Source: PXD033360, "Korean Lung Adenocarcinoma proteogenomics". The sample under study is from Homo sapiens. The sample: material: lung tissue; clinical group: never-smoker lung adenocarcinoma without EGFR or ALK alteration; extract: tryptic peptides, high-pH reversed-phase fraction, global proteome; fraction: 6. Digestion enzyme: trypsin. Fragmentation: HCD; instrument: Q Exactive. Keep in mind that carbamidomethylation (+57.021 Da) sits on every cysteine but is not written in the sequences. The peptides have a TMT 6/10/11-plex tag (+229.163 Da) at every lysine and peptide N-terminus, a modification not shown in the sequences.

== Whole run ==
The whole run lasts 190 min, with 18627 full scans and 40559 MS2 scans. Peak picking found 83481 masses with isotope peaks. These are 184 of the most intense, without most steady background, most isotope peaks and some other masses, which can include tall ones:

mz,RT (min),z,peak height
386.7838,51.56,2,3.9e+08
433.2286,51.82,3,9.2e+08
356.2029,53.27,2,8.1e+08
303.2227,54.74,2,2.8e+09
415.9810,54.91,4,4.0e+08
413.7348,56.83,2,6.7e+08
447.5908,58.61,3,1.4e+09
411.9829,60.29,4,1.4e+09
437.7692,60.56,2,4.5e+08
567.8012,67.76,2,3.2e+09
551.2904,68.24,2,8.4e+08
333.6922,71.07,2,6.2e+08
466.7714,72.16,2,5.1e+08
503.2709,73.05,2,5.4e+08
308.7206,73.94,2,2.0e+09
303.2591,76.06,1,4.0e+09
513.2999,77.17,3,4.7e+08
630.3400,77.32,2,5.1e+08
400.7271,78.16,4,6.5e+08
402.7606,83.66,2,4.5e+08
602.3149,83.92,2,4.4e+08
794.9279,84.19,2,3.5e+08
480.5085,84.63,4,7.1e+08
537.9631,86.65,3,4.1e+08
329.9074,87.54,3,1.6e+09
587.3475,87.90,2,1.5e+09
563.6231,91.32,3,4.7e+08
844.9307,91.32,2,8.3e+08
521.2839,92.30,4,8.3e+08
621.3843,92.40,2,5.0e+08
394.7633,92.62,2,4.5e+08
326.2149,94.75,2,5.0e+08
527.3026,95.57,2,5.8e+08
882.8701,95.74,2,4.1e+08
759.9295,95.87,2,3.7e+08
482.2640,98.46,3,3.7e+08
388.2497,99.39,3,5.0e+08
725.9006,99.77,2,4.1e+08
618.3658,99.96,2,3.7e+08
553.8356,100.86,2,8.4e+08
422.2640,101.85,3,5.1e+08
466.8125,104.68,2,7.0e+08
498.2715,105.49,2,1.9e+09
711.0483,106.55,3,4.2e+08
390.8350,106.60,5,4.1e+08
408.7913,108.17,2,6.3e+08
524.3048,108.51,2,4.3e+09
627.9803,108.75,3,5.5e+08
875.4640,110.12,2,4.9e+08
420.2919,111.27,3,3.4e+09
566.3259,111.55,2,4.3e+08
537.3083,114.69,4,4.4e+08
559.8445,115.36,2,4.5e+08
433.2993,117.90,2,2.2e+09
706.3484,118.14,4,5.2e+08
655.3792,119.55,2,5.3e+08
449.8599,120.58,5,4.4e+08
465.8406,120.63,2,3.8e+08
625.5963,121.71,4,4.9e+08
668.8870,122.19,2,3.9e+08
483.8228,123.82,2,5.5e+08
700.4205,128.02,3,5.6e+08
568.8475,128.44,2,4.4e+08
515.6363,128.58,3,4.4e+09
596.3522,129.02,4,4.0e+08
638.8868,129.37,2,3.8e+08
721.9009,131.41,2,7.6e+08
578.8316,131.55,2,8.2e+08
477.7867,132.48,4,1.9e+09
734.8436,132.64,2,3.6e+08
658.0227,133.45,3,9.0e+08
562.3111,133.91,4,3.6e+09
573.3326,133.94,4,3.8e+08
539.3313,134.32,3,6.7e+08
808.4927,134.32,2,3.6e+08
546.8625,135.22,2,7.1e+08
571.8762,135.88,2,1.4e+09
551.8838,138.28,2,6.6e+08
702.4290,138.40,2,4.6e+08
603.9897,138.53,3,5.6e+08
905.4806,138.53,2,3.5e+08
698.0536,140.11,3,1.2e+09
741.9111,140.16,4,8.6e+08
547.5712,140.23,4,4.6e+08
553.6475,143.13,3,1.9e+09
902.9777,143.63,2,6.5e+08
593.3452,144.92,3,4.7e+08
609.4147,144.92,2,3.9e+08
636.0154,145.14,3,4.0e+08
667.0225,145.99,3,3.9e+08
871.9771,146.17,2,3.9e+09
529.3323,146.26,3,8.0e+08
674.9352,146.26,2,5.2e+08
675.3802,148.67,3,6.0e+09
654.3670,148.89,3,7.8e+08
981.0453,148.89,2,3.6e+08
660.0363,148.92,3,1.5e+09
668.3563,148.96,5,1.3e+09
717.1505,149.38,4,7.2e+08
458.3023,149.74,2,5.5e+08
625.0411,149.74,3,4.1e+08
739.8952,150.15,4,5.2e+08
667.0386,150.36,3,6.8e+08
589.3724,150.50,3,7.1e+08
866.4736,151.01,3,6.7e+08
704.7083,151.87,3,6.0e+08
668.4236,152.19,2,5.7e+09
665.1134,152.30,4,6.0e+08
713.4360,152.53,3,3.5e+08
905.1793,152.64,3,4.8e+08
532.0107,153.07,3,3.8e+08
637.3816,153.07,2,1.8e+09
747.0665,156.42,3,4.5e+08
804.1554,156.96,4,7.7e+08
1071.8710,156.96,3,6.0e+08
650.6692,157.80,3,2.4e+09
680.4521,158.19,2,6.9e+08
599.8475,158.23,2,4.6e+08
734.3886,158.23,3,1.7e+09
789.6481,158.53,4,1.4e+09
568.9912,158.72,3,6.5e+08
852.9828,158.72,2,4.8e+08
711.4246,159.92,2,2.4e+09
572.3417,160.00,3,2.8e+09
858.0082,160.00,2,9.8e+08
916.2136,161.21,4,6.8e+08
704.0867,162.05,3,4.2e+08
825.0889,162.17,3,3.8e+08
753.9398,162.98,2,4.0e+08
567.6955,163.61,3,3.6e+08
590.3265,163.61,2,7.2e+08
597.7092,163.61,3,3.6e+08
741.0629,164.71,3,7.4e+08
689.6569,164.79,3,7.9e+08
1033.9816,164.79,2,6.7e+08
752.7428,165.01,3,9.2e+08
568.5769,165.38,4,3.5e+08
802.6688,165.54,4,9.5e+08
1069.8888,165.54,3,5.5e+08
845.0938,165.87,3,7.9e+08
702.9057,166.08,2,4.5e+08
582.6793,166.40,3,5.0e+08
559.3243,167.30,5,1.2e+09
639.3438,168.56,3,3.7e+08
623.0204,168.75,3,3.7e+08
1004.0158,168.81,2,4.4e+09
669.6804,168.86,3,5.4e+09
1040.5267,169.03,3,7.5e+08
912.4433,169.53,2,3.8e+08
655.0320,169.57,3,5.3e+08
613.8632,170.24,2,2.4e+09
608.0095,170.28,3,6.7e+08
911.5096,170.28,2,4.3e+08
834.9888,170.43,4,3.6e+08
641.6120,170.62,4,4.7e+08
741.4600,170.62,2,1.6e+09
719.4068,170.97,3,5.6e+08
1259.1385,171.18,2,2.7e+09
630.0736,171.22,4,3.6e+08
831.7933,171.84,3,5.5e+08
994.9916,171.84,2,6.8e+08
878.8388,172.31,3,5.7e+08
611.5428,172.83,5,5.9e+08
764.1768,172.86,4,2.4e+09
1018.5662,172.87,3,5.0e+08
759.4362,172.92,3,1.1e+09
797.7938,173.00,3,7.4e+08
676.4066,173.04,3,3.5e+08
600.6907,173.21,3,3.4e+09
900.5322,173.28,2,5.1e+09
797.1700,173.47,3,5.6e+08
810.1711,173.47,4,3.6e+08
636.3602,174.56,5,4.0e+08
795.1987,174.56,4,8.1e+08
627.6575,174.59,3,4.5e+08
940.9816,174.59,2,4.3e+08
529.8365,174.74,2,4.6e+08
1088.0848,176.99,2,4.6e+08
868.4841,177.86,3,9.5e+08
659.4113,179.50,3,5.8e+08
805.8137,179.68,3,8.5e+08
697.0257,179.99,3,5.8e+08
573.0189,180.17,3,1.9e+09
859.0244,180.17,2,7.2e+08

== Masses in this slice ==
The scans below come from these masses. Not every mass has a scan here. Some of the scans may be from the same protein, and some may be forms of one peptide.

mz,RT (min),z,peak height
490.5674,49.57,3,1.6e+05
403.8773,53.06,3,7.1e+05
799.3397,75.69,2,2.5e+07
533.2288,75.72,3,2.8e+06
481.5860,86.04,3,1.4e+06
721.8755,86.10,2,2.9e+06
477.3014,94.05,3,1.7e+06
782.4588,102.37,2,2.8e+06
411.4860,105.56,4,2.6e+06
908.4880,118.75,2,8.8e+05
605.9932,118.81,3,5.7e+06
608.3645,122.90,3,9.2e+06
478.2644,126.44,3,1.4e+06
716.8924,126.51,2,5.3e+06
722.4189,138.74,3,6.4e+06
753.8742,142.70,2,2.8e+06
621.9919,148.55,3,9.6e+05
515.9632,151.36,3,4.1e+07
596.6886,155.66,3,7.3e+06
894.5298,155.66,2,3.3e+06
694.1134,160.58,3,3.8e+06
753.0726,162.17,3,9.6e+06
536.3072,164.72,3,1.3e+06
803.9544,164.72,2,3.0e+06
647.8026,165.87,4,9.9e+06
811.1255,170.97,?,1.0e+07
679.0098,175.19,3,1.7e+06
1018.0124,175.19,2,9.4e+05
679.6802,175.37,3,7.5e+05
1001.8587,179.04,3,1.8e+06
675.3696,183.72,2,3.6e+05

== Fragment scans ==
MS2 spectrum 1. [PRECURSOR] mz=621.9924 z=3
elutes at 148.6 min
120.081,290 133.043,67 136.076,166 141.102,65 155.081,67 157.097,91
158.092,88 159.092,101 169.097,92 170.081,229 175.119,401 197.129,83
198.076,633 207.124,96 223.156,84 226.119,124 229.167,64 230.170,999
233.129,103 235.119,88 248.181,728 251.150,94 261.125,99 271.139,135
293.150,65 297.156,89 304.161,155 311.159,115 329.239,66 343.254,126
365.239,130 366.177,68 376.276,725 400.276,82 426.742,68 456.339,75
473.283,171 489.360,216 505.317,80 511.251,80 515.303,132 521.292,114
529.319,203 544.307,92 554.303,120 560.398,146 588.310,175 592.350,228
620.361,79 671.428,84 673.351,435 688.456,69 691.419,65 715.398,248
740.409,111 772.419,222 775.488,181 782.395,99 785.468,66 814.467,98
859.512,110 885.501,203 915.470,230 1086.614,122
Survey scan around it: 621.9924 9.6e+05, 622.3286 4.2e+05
Fragment annotation:
y1 +R	175.119
y4(2+) +AM[Oxidation]Q	261.125
b2 +WQ	544.307
b3 +E	673.351
b4 +V	772.419
b5 +I	885.501
y1-17	158.092
y5-64	554.303
y8-64	915.470
Imm-Y	136.076
Imm-W	159.092
cleaved tag	230.170
Proposed sequence: WQEVIPYTPAM[Oxidation]QR, 55%
From: Heme oxygenase 1 (HMOX1, P09601), if the peptide is right

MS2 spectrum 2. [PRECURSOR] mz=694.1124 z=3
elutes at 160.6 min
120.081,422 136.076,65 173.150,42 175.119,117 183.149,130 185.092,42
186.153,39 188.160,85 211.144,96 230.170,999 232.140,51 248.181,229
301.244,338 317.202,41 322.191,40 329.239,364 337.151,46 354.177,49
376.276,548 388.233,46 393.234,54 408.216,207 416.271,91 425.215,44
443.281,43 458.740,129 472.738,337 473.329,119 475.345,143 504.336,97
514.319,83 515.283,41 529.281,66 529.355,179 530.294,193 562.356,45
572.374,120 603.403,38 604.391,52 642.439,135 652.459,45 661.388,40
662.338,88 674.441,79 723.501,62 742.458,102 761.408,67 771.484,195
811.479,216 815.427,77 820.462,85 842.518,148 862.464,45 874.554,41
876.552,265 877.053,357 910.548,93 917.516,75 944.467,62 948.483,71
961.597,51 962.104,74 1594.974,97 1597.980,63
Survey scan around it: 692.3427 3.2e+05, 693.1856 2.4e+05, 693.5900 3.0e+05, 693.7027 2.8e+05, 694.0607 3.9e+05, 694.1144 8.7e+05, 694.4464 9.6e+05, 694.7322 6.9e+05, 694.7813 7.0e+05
Fragment annotation:
y1 +K	376.276
y2 +Q	504.336
y3 +V	603.403
y4 +A	674.441
y6 +SL	874.554
y8(2+) +RL	572.374
y12(2+)	771.484
y14(2+) +PL	876.552
b1 +V	329.239
b4 +PLL	652.459
b5 +A	723.501
a1	301.244
cleaved tag	230.170
y14(2+) iso1	877.053
Proposed sequence: VPLLAVDRLSLAVQK, 99%
From: Phospholipid-transporting ATPase ABCA3 (ABCA3, Q99758)

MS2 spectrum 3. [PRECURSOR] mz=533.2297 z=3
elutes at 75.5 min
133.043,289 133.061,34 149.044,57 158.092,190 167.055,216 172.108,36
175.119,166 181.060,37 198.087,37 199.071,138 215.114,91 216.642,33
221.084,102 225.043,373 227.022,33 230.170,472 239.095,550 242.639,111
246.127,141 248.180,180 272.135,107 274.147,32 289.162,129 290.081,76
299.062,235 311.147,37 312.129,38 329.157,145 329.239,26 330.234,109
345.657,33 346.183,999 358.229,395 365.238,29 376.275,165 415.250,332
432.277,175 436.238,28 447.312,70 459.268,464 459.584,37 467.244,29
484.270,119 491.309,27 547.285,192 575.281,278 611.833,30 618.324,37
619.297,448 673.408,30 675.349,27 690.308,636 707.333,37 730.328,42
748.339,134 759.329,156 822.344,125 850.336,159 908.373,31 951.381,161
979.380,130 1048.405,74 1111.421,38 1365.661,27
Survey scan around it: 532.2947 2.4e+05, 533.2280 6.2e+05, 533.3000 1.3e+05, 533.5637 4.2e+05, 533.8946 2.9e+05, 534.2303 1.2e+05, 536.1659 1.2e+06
Fragment annotation:
y1 +R	175.119
y3 +GG	289.162
y4 +G	346.183
y5 +L	459.268
y6 +C	619.297
y7 +E	748.339
y8 +C	908.373
b1 +Q	358.229
b2 +G	415.250
b3 +C	575.281
b4 +D	690.308
b5 +C	850.336
b6 +E	979.380
y1-17	158.092
y2-17	215.114
y3-17	272.135
y4-17	329.157
y7-18	730.328
a1	330.234
a3	547.285
a5	822.344
a6	951.381
internal-CE	290.081
Imm-C(cam)	133.043
cleaved tag	230.170
Proposed sequence: QGCDCECLGGGR, 99%
From: 14 kDa phosphohistidine phosphatase (PHPT1, Q9NRX4)

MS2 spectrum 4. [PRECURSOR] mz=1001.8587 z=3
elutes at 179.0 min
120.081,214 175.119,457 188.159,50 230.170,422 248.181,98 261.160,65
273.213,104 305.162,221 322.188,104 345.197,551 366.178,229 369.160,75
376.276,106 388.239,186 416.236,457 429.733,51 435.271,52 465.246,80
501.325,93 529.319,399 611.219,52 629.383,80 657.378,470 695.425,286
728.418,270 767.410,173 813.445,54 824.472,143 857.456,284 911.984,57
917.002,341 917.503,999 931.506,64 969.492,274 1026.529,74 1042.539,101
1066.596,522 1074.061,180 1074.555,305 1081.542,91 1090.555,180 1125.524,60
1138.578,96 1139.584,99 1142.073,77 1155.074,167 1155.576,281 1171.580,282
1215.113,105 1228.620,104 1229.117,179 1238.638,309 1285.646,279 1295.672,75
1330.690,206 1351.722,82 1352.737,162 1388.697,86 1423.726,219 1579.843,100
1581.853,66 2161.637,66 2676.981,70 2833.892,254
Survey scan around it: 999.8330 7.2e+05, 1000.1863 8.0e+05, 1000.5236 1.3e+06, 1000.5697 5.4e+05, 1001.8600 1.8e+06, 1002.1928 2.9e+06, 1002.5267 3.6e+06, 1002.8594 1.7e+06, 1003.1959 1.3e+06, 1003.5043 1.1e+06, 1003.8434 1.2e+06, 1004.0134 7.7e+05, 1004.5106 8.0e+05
Fragment annotation:
y1 +R	175.119
y2 +F	322.188
y3 +I	435.271
y5 +FL	695.425
y6 +E	824.472
y8 +LE	1066.596
y10 +GD	1238.638
y11 +L	1351.722
y13 +EV	1579.843
y15(2+) +PR	917.002
y18(2+) +GQE	1074.061
y19(2+) +E	1138.578
b1 +D	345.197
b2 +A	416.236
b3 +L	529.319
b4 +Q	657.378
b5 +A	728.418
b6 +E	857.456
b8 +GQ	1042.539
b9 +E	1171.580
b15(2+)	911.984
b16(2+) +D	969.492
b18(2+) +LE	1090.555
b19(2+) +E	1155.074
b20(2+) +F	1228.620
y2-17	305.162
y21-18(2+)	1229.117
b18-18(2+)	1081.542
a2	388.239
a3	501.325
a4	629.383
internal-FL	261.160
Imm-F	120.081
cleaved tag	230.170
y18(2+) iso1	1074.555
b19(2+) iso1	1155.576
Proposed sequence: DALQAEGQEPREVLGDLEEFLIFR, 99%
From: Phospholipid-transporting ATPase ABCA3 (ABCA3, Q99758)

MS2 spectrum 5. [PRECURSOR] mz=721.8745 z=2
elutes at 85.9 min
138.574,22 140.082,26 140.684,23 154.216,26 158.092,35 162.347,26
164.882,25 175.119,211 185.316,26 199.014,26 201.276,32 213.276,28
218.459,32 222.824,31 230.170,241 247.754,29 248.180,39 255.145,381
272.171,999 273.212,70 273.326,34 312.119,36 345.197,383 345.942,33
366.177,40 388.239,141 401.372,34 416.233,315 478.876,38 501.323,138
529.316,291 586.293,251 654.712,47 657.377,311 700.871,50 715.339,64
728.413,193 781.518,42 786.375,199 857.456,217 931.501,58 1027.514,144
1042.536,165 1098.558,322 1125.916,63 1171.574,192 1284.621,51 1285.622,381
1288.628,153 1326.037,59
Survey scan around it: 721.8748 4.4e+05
Relative to scan 4, this peptide measures about 1560.82 Da lighter. The peaks in common include that scan's b2, b3, b4, b5, b6, b8, b9 and y1.
Fragment annotation:
y1 +R	175.119
y2 +P	272.171
y5 +GQE	586.293
y6 +E	715.339
y7 +A	786.375
y9 +LQ	1027.514
y10 +A	1098.558
b1 +D	345.197
b2 +A	416.233
b3 +L	529.316
b4 +Q	657.377
b5 +A	728.413
b6 +E	857.456
b8 +GQ	1042.536
b9 +E	1171.574
y1-17	158.092
y2-17	255.145
a2	388.239
a3	501.323
cleaved tag	230.170
Proposed sequence: DALQAEGQEPR, 99%
From: Phospholipid-transporting ATPase ABCA3 (ABCA3, Q99758)

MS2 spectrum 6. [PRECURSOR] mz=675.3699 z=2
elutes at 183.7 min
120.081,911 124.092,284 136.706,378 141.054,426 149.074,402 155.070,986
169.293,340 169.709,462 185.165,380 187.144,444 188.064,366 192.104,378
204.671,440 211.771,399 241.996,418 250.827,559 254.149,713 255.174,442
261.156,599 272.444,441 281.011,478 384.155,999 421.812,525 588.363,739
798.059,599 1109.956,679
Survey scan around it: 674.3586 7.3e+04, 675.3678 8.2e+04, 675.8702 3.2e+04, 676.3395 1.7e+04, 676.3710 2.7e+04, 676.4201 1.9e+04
Fragment annotation: none made
Proposed sequence: unknown

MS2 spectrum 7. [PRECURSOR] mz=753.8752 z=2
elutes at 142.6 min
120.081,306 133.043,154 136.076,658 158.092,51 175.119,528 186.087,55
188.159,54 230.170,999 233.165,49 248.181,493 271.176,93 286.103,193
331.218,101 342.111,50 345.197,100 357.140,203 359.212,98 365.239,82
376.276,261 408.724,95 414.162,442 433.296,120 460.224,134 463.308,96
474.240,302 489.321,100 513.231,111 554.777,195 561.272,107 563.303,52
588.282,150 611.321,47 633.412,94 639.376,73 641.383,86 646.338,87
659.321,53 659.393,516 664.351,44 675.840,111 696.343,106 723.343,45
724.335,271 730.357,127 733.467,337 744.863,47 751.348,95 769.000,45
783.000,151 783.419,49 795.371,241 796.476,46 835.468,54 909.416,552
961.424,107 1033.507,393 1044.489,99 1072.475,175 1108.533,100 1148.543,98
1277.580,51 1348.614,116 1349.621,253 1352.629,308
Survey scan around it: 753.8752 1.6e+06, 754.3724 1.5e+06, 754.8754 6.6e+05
Fragment annotation:
y1 +R	175.119
y6	783.419
y8 +SY	1033.507
y9 +D	1148.543
b1 +E	359.212
b2 +D	474.240
b3 +S	561.272
b4 +Y	724.335
b5 +A	795.371
b6 +N	909.416
b7 +Y	1072.475
y1-17	158.092
y2-17	271.176
a1	331.218
a4	696.343
a7	1044.489
precursor-18(2+)	744.863
Imm-F	120.081
Imm-Y	136.076
cleaved tag	230.170
Proposed sequence: EDSYANYFIR, 99%
From: Bargin (BARGIN, Q6ZT62) (or a close relative)

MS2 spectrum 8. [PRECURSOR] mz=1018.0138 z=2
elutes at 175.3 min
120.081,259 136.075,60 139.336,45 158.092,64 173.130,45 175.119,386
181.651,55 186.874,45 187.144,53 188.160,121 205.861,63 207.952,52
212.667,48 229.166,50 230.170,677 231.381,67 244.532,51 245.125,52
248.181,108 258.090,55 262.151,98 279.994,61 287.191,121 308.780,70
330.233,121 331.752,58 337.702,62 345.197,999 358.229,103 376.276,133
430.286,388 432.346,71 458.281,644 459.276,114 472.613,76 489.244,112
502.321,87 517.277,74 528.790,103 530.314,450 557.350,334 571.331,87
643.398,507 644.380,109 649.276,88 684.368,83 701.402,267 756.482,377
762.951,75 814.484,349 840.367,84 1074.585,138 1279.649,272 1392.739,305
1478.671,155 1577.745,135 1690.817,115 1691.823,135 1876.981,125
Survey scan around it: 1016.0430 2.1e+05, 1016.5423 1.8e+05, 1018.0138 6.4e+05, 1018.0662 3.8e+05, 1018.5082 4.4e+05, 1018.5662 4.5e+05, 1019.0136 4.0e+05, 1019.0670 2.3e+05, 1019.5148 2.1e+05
Fragment annotation:
y1 +R	175.119
y2 +S	262.151
y7	840.367
y13	1478.671
y14 +V	1577.745
y15 +L	1690.817
b1 +D	345.197
b2 +L	458.281
b3 +V	557.350
b4 +S	644.380
b5 +G	701.402
b6 +L	814.484
y1-17	158.092
y2-17	245.125
y4-17	489.244
y5-17	649.276
a2	430.286
internal-CP	258.090
Imm-F	120.081
cleaved tag	230.170
y15 iso1	1691.823
Proposed sequence: DLVSGLFSFSSCPFSR, 99%
From: Ectonucleoside triphosphate diphosphohydrolase 2 (ENTPD2, Q9Y5L3)

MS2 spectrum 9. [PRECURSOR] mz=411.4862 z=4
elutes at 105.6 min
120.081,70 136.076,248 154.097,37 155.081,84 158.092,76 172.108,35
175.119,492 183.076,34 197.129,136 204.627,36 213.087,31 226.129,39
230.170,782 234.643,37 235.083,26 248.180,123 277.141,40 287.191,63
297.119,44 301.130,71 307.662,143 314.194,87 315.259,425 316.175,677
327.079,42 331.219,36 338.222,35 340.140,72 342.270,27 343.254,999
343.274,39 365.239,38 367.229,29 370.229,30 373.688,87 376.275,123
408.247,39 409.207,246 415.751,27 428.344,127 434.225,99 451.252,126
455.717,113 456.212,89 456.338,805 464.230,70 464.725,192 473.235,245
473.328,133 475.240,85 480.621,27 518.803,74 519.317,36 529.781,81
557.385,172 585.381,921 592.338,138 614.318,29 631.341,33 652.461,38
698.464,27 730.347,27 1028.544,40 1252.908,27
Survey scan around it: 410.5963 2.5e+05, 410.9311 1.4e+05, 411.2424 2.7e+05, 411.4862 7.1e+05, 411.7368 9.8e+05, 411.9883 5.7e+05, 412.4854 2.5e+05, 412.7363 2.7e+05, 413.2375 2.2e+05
Fragment annotation:
y1 +R	175.119
y2 +R	331.219
y3(2+) +H	234.643
y4 +Y	631.341
y4(2+)	316.175
y5(2+) +D	373.688
y6(2+) +A	409.207
y7(2+) +Q	473.235
y8(2+) +I	529.781
y10(3+) +LE	434.225
b1 +L	343.254
b2 +L	456.338
b3 +E	585.381
b4 +I	698.464
y1-17	158.092
y2-17	314.194
y3-17	451.252
y3-17(2+)	226.129
y4-17	614.318
y4-17(2+)	307.662
y7-18(2+)	464.230
y7-17(2+)	464.725
a1	315.259
a2	428.344
a3	557.385
internal-YH	301.130
Imm-Y	136.076
cleaved tag	230.170
Proposed sequence: LLEIQADYHRR, 99%
From: Bargin (BARGIN, Q6ZT62) (or a close relative)

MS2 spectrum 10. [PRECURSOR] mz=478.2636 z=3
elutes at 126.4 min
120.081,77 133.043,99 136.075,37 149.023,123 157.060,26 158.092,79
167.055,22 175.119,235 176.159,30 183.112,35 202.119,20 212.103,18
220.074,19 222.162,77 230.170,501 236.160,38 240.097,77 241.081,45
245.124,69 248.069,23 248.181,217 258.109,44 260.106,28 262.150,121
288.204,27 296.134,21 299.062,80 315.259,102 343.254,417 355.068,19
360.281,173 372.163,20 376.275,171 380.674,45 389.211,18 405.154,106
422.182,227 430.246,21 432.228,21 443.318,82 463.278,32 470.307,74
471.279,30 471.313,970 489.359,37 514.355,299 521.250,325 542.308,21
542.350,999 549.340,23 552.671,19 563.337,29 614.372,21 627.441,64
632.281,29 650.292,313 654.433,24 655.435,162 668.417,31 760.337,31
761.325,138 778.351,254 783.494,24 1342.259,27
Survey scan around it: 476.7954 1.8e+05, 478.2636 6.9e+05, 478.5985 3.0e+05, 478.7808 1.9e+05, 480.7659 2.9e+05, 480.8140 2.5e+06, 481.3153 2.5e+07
Fragment annotation:
y1 +R	175.119
y2 +S	262.150
y3 +C	422.182
y4 +V	521.250
y5 +E	650.292
y6 +Q	778.351
b1 +L	343.254
b2 +Q	471.313
b3 +A	542.350
b4 +L	655.435
b5 +Q	783.494
y1-17	158.092
y2-17	245.124
y3-17	405.154
y5-18	632.281
y6-18	760.337
y6-17	761.325
y6-18(2+)	380.674
a1	315.259
a2	443.318
a3	514.355
a4	627.441
internal-CS-28	220.074
internal-QE-18	240.097
internal-CS	248.069
internal-QE	258.109
internal-VC	260.106
Imm-C(cam)	133.043
cleaved tag	230.170
Proposed sequence: LQALQEVCSR, 99%
From: Bargin (BARGIN, Q6ZT62) (or a close relative)

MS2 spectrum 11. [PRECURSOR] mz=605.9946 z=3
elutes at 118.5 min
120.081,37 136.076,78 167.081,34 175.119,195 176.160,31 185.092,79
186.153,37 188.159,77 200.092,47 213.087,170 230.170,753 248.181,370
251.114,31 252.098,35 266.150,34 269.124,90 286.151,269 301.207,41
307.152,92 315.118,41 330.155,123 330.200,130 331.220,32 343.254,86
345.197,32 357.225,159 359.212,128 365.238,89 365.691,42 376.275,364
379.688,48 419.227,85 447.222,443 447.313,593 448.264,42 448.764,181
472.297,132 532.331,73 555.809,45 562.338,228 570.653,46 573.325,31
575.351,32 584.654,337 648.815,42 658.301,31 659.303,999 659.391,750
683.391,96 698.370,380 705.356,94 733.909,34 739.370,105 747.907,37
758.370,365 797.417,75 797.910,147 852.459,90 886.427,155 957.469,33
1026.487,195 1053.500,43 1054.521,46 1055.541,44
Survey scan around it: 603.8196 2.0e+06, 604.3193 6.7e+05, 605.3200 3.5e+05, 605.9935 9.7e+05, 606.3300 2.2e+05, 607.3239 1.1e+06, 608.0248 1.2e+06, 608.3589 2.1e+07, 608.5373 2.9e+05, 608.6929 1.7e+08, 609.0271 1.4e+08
Fragment annotation:
y1 +K	376.275
y2 +A	447.313
y3 +D	562.338
y4 +P	659.391
y4(2+)	330.200
b2 +GC	447.222
b4 +PD	659.303
b5 +V	758.370
b6 +Q	886.427
b7 +A	957.469
b8-18	1026.487
a2	419.227
internal-PD-28	185.092
internal-PD	213.087
cleaved tag	230.170
Proposed sequence: GCPDVQASLPDAK, 99%
From: N-acetylmuramoyl-L-alanine amidase (PGLYRP2, Q96PD5)

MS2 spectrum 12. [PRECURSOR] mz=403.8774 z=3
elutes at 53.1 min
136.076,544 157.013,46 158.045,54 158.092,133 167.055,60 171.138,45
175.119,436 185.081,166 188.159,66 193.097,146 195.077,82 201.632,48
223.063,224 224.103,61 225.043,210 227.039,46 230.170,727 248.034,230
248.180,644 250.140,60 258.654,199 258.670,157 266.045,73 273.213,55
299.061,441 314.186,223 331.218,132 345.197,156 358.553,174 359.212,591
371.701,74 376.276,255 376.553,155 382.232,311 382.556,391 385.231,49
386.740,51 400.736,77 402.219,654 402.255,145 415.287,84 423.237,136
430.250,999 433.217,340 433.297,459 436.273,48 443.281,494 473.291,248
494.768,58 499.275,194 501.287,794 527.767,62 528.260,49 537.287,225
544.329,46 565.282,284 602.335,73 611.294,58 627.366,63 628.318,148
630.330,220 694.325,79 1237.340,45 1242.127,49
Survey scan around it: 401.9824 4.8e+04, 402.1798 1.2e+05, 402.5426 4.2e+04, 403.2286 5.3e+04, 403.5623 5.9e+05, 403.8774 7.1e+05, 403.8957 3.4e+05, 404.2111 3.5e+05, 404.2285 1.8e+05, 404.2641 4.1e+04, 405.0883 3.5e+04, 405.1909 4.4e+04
Fragment annotation:
y1 +R	175.119
y2 +R	331.218
y3 +A	402.255
y3(2+)	201.632
y4(2+) +N	258.654
y7(2+) +GYE	433.217
b1 +D	345.197
b2 +G	402.219
b3 +Y	565.282
b4 +E	694.325
y1-17	158.092
y3-17	385.231
y4-17	499.275
y4-17(2+)	250.140
y5-17	628.318
a3	537.287
Imm-Y	136.076
cleaved tag	230.170
Proposed sequence: DGYENARR, 99%
From: [Pyruvate dehydrogenase (acetyl-transferring)] kinase isozyme 1, mitochondrial (PDK1, Q15118)

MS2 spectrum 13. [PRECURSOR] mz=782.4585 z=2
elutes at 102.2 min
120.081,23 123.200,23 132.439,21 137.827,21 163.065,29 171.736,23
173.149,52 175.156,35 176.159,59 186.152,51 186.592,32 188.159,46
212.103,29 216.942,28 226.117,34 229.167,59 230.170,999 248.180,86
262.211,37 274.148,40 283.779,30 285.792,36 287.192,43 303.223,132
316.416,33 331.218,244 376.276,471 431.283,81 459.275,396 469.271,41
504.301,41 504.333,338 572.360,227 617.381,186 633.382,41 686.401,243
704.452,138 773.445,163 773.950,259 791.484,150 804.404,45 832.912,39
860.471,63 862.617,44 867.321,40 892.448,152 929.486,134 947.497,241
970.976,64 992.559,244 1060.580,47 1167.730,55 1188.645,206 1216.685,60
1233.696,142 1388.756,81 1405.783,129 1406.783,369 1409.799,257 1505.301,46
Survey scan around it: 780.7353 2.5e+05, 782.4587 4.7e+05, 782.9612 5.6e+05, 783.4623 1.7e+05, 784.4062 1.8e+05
Fragment annotation:
y1 +K	376.276
y2 +Q	504.333
y4 +SL	704.452
y5 +S	791.484
y7 +NS	992.559
y9 +QL	1233.696
b1 +T	331.218
b2 +Q	459.275
b3 +L	572.360
b4 +N	686.401
b5 +S	773.445
b6 +S	860.471
b7 +S	947.497
b8 +L	1060.580
b9 +Q	1188.645
y9-17	1216.685
b7-18	929.486
a1	303.223
a2	431.283
precursor-17(2+)	773.950
cleaved tag	230.170
Proposed sequence: TQLNSSSLQK, 99%
From: Serine/threonine-protein kinase MARK2 (MARK2, Q7KZI7)

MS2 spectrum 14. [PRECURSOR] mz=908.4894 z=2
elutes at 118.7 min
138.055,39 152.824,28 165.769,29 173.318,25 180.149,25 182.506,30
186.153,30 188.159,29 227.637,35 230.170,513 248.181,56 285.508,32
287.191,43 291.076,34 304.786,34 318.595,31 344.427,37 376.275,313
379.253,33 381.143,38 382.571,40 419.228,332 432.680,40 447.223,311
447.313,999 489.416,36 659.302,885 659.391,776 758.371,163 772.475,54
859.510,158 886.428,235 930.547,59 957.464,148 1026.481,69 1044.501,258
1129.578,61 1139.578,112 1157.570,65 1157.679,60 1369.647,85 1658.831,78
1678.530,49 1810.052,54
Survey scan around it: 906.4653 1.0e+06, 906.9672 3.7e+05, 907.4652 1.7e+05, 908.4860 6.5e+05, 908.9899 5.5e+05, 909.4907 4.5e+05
The same neutral mass as scan 11, in a different charge state and at about the same time. The peaks in common include that scan's b2, b4, b5, b6, b7, y1, y2 and y4.
Fragment annotation:
y1 +K	376.275
y2 +A	447.313
y4 +PD	659.391
y5 +L	772.475
y6 +S	859.510
y7 +A	930.547
y9 +VQ	1157.679
b1 +G	287.191
b2 +C	447.223
b4 +PD	659.302
b5 +V	758.371
b6 +Q	886.428
b7 +A	957.464
b8 +S	1044.501
b9 +L	1157.570
b11 +PD	1369.647
b8-18	1026.481
b9-18	1139.578
a2	419.228
cleaved tag	230.170
Proposed sequence: GCPDVQASLPDAK, 99%
From: N-acetylmuramoyl-L-alanine amidase (PGLYRP2, Q96PD5)

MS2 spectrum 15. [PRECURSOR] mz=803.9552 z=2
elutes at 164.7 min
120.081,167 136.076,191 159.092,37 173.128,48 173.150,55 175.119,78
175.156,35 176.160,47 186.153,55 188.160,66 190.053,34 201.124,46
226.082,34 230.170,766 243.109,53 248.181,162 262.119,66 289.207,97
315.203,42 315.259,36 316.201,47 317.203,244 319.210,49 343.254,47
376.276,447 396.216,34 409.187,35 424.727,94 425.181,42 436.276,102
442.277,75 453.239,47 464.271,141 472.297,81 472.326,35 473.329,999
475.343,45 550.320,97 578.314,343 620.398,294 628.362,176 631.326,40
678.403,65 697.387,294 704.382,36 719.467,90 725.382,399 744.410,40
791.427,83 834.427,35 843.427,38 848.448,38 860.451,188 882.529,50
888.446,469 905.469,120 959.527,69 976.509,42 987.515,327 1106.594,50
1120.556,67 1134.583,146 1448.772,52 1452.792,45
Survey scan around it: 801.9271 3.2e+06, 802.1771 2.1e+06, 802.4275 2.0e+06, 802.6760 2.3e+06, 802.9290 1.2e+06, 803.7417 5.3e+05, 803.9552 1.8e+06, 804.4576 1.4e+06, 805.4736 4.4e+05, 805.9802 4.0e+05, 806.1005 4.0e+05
Fragment annotation:
y1 +K	376.276
y2 +P	473.329
y3 +F	620.398
y4 +V	719.467
y5 +Y	882.529
b1 +S	317.203
b2 +F	464.271
b3 +N	578.314
b4 +F	725.382
b5 +Y	888.446
b6 +V	987.515
b7 +F	1134.583
a1	289.207
a2	436.276
a3	550.320
a4	697.387
a5	860.451
a7	1106.594
internal-FN	262.119
internal-FNF	409.187
internal-NFY	425.181
Imm-F	120.081
Imm-Y	136.076
cleaved tag	230.170
Proposed sequence: SFNFYVFPK, 99%
From: Poly(A)-specific ribonuclease PARN (PARN, O95453)

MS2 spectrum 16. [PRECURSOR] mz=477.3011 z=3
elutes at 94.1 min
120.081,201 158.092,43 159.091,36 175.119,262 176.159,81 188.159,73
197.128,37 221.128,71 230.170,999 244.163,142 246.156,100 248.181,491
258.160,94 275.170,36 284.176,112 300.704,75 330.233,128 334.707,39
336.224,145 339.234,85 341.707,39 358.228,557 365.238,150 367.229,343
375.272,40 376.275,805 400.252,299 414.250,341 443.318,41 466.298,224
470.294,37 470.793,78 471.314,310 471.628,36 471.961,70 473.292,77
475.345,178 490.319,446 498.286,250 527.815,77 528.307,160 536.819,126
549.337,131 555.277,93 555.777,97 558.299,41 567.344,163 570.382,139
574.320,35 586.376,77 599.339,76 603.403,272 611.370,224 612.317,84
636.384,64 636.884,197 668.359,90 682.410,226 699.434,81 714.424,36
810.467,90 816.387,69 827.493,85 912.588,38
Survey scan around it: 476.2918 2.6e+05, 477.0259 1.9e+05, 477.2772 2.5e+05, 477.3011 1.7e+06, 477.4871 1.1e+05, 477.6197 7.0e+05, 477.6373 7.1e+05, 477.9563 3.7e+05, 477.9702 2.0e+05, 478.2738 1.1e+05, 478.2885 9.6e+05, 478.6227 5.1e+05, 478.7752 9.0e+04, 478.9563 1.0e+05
Fragment annotation:
y1 +K	376.275
y2 +N	490.319
y3 +L	603.403
b2(2+) +RE	258.160
b4 +LA	699.434
b5 +Q	827.493
b5(2+)	414.250
b6(2+) +L	470.793
b7(2+) +N	527.815
y2-17	473.292
y3-17	586.376
b2-17	498.286
b3-17	611.370
b4-17	682.410
b4-17(2+)	341.707
b5-17	810.467
precursor-17(3+)	471.628
cleaved tag	230.170
Proposed sequence: RELAQLNK, 99%
From: Ankyrin repeat domain-containing protein 27 (ANKRD27, Q96NW4)

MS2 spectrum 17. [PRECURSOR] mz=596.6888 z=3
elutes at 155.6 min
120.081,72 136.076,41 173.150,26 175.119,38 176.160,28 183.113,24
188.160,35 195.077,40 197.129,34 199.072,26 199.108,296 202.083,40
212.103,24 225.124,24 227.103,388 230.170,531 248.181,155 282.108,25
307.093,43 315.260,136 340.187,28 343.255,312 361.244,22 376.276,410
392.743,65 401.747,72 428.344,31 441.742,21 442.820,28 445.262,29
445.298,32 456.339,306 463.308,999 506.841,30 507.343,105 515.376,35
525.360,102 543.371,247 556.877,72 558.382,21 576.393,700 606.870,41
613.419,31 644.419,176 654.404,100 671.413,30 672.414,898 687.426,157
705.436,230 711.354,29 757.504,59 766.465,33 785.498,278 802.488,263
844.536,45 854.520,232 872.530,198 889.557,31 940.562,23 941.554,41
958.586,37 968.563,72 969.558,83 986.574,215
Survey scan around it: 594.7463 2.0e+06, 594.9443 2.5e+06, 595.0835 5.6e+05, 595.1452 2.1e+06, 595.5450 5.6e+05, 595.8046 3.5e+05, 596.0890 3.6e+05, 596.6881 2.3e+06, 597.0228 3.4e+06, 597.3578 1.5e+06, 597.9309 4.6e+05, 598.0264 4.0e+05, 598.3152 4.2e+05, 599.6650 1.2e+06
Fragment annotation:
y1 +K	376.276
y2 +S	463.308
y3 +I	576.393
y4 +E	705.436
y5 +P	802.488
y5(2+)	401.747
b1 +L	343.255
b2 +L	456.339
b3 +S	543.371
b4 +E	672.414
b5 +L	785.498
b6 +S	872.530
b7 +N	986.574
y2-18	445.298
y3-18	558.382
y4-18	687.426
y5-18(2+)	392.743
b3-18	525.360
b4-18	654.404
b6-18	854.520
b7-18	968.563
a1	315.260
a2	428.344
a3	515.376
a4	644.419
a5	757.504
a6	844.536
internal-PE-28	199.108
internal-SN	202.083
internal-NP	212.103
internal-PE	227.103
internal-PEI	340.187
cleaved tag	230.170
b7-18 iso1	969.558
Proposed sequence: LLSELSNPEISK, 99%
From: DmX-like protein 1 (DMXL1, Q9Y485)

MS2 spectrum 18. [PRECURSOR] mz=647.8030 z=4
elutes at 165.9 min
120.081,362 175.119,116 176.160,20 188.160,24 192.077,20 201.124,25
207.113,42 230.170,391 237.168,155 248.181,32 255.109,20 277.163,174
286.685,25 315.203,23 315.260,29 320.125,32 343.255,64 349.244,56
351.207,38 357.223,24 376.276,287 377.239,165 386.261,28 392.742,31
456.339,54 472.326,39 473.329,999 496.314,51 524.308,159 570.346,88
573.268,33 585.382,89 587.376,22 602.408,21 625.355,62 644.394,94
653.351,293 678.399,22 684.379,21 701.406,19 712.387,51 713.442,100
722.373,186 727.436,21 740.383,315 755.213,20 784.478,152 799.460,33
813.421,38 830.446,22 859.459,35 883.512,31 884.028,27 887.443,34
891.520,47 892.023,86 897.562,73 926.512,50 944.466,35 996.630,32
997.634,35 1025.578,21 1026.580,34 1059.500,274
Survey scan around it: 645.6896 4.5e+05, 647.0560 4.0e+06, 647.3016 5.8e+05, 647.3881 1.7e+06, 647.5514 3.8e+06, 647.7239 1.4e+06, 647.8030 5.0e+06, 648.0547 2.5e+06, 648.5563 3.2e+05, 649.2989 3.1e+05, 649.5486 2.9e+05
Fragment annotation: none made
Proposed sequence: no peptide assigned
Several fragments fit a peptide of similar m/z: LLEQALVIEEQLRR (3+), giving y1 175.119, b2 456.339, b3 585.382, y5 701.406, b4 713.442, b5 784.478, y6 830.446, b6 897.562, b7 996.630

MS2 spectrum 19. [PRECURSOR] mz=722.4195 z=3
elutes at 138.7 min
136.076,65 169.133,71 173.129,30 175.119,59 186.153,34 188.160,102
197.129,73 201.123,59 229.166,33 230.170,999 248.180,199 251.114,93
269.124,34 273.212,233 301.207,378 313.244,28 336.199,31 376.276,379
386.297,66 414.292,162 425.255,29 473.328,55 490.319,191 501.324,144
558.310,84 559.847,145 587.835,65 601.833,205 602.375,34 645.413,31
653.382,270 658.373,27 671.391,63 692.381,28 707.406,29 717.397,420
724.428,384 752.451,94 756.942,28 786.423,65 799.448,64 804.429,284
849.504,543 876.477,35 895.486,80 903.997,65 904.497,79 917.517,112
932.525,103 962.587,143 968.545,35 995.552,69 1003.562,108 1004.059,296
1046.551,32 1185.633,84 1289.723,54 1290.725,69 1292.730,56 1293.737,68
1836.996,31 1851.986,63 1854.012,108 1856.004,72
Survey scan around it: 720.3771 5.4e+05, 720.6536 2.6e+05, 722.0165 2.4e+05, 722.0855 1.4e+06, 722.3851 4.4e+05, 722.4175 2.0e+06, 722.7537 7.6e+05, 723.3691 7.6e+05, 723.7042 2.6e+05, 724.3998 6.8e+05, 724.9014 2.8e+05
Fragment annotation:
y1 +K	376.276
y2 +N	490.319
y3 +Y	653.382
y4 +V	752.451
y5 +P	849.504
y5(2+)	425.255
y6 +L	962.587
y7(2+) +R	559.847
y10(2+) +SIE	724.428
y14(2+)	932.525
b1 +A	301.207
b2 +L	414.292
b3 +S	501.324
b4 +T	602.375
b5 +D	717.397
b6 +S	804.429
b7 +I	917.517
b8 +E	1046.551
b9(2+) +R	601.833
b10(2+) +L	658.373
b6-18	786.423
b9-17	1185.633
a1	273.212
a2	386.297
a3	473.328
internal-PV-28	169.133
internal-LS-28	173.129
internal-PV	197.129
internal-LS	201.123
Imm-Y	136.076
cleaved tag	230.170
Proposed sequence: ALSTDSIERLPVYNK as its M+1 isotope, 99%
From: [Pyruvate dehydrogenase (acetyl-transferring)] kinase isozyme 1, mitochondrial (PDK1, Q15118)

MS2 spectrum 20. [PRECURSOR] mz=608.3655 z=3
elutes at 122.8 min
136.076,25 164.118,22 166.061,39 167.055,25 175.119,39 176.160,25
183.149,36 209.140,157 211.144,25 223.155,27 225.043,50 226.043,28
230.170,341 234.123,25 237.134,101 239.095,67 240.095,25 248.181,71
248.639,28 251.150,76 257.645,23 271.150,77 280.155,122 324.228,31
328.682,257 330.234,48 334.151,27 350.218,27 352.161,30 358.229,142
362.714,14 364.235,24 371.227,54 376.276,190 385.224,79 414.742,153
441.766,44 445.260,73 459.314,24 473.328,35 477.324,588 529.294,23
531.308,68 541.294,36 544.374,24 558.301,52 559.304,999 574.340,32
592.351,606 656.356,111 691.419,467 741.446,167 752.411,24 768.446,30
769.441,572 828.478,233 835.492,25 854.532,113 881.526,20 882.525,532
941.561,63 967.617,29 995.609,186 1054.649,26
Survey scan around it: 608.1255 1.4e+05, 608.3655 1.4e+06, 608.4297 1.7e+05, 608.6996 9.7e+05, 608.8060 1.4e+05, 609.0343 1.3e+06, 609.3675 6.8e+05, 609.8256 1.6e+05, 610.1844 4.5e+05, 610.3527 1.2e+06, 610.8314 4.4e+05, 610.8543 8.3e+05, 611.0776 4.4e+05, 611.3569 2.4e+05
Fragment annotation:
y1 +K	376.276
y2 +T	477.324
y3 +D	592.351
y4 +V	691.419
y5 +H	828.478
y5(2+)	414.742
y6 +I	941.561
y7 +L	1054.649
b1 +Q	358.229
b2 +S	445.260
b3 +N	559.304
b4 +P	656.356
b5 +L	769.441
b6 +L	882.525
b7 +I	995.609
y2-18	459.314
y3-18	574.340
b3-18	541.294
b5-17	752.411
a1	330.234
a3	531.308
a5	741.446
a6	854.532
a7	967.617
internal-PL-28	183.149
internal-HV-28	209.140
internal-PL	211.144
internal-IH-28	223.155
internal-HV	237.134
internal-IH	251.150
internal-PLL	324.228
internal-IHV	350.218
internal-HVD	352.161
internal-LIH	364.235
cleaved tag	230.170
Proposed sequence: QSNPLLIHVDTK, 99%
From: Prolyl endopeptidase (PREP, P48147)

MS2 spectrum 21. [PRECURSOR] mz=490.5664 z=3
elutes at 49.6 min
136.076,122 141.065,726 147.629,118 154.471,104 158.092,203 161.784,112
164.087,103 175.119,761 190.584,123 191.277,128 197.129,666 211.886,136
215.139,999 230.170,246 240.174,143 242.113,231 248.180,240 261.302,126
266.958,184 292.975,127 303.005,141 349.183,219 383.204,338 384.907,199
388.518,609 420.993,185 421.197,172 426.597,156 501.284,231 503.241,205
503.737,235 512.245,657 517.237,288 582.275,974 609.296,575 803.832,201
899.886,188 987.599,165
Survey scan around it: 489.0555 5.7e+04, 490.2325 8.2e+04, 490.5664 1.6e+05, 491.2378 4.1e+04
Fragment annotation: none made
Proposed sequence: none found

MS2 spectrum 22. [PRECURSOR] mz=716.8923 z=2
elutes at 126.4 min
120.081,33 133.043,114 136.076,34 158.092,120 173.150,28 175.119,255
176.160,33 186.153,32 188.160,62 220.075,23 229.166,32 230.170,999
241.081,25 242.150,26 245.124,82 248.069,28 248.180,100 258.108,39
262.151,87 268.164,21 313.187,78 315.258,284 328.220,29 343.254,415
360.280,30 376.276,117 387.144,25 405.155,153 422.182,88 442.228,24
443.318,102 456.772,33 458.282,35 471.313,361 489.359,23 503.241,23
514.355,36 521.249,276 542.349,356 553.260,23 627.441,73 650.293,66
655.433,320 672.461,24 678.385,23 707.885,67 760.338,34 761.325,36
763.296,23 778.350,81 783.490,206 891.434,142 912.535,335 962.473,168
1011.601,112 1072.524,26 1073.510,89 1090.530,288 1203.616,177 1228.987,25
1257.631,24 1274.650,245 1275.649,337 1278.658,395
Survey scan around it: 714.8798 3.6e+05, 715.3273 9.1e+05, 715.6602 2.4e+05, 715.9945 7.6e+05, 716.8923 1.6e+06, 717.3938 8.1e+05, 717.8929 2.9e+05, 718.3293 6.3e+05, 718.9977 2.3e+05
The same neutral mass as scan 10, at another charge and at about the same time. Shared peaks include scan 10's b4, b5, y1, y2, y3, y4, y5 and y6.
Fragment annotation:
y1 +R	175.119
y2 +S	262.151
y3 +C	422.182
y4 +V	521.249
y5 +E	650.293
y6 +Q	778.350
y7 +L	891.434
y8 +A	962.473
y9 +Q	1090.530
b1 +L	343.254
b2 +Q	471.313
b3 +A	542.349
b4 +L	655.433
b5 +Q	783.490
b6 +E	912.535
b7 +V	1011.601
y1-17	158.092
y2-17	245.124
y3-17	405.155
y4-18	503.241
y6-18	760.338
y6-17	761.325
y9-18	1072.524
y9-17	1073.510
a1	315.258
a2	443.318
a3	514.355
a4	627.441
precursor-18(2+)	707.885
internal-CS-28	220.075
internal-LQ	242.150
internal-CS	248.069
internal-QE	258.108
internal-QAL	313.187
internal-ALQE	442.228
Imm-C(cam)	133.043
cleaved tag	230.170
Proposed sequence: LQALQEVCSR, 99%
From: Bargin (BARGIN, Q6ZT62) (or a close relative)

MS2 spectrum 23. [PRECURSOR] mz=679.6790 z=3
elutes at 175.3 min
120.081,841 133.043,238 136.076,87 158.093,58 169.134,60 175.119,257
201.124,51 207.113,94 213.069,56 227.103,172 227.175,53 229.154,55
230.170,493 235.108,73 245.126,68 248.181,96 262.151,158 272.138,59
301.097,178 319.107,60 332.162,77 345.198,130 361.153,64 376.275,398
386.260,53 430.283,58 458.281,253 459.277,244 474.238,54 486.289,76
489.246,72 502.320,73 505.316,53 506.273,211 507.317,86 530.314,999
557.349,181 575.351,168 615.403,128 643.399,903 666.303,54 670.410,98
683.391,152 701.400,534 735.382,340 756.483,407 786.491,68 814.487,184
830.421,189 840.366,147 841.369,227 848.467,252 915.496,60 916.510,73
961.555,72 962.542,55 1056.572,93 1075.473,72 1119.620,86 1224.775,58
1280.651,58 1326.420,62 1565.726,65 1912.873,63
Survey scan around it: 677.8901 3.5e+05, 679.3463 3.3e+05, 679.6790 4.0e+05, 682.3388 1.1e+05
Fragment annotation:
y1 +R	175.119
y2 +S	262.151
y4 +PF	506.273
y5 +C	666.303
y7 +SS	840.366
b1 +D	345.198
b2 +L	458.281
b3 +V	557.349
b5 +SG	701.400
b6 +L	814.487
b7 +F	961.555
y1-17	158.093
y2-17	245.126
y4-17	489.246
b5-18	683.391
a2	430.283
a6	786.491
internal-PFS	332.162
Imm-F	120.081
Imm-C(cam)	133.043
cleaved tag	230.170
y7 iso1	841.369
Proposed sequence: DLVSGLFSFSSCPFSR as its M+2 isotope, 99%
From: Ectonucleoside triphosphate diphosphohydrolase 2 (ENTPD2, Q9Y5L3)

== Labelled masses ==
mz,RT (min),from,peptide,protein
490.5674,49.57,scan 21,unlabelled,-
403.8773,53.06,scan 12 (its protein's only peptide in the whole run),DGYENARR,PDK1 (rests on one peptide)
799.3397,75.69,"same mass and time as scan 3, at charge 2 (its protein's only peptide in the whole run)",QGCDCECLGGGR,PHPT1 (rests on one peptide)
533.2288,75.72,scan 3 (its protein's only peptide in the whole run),QGCDCECLGGGR,PHPT1 (rests on one peptide)
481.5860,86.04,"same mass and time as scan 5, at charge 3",DALQAEGQEPR,ABCA3
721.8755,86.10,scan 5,DALQAEGQEPR,ABCA3
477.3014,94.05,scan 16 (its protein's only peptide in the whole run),RELAQLNK,ANKRD27 (rests on one peptide)
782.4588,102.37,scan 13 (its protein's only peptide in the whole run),TQLNSSSLQK,MARK2 (rests on one peptide)
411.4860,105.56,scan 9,LLEIQADYHRR,BARGIN (or a close relative)
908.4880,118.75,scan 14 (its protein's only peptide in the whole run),GCPDVQASLPDAK,PGLYRP2 (rests on one peptide)
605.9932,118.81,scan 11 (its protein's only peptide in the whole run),GCPDVQASLPDAK,PGLYRP2 (rests on one peptide)
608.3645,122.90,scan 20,QSNPLLIHVDTK,PREP
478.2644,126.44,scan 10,LQALQEVCSR,BARGIN (or a close relative)
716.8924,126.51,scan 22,LQALQEVCSR,BARGIN (or a close relative)
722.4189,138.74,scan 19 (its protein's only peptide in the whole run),ALSTDSIERLPVYNK as its M+1 isotope,PDK1 (rests on one peptide)
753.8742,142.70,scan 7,EDSYANYFIR,BARGIN (or a close relative)
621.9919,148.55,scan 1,WQEVIPYTPAM[Oxidation]QR (uncertain),"HMOX1, if the peptide is right"
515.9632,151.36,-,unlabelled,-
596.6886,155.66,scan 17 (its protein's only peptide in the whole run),LLSELSNPEISK,DMXL1 (rests on one peptide)
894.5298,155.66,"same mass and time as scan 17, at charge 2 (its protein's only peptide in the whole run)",LLSELSNPEISK,DMXL1 (rests on one peptide)
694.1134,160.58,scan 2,VPLLAVDRLSLAVQK,ABCA3
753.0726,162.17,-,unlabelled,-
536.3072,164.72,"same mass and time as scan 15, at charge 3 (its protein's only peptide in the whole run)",SFNFYVFPK,PARN (rests on one peptide)
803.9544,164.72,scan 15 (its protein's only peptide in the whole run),SFNFYVFPK,PARN (rests on one peptide)
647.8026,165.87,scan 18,unlabelled,-
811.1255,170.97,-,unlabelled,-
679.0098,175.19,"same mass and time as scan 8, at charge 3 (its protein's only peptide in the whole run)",DLVSGLFSFSSCPFSR,ENTPD2 (rests on one peptide)
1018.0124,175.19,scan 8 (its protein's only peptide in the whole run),DLVSGLFSFSSCPFSR,ENTPD2 (rests on one peptide)
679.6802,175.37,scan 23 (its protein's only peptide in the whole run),DLVSGLFSFSSCPFSR as its M+2 isotope,ENTPD2 (rests on one peptide)
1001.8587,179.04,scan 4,DALQAEGQEPREVLGDLEEFLIFR,ABCA3
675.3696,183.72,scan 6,unlabelled,-

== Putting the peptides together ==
- Scans 2, 4 and 5: 3 peptides of Phospholipid-transporting ATPase ABCA3 (ABCA3, Q99758). These scans cover residues 988-1011 and 1394-1408 of its 1704 residues.
- Scans 7, 9, 10 and 22: 3 peptides of Bargin (BARGIN, Q6ZT62). These scans cover residues 228-248 and 389-398 of its 677 residues. Each could also come from a close relative.
- Scans 12 and 19: 2 peptides of [Pyruvate dehydrogenase (acetyl-transferring)] kinase isozyme 1, mitochondrial (PDK1, Q15118). These scans cover residues 231-238 and 391-405 of its 436 residues.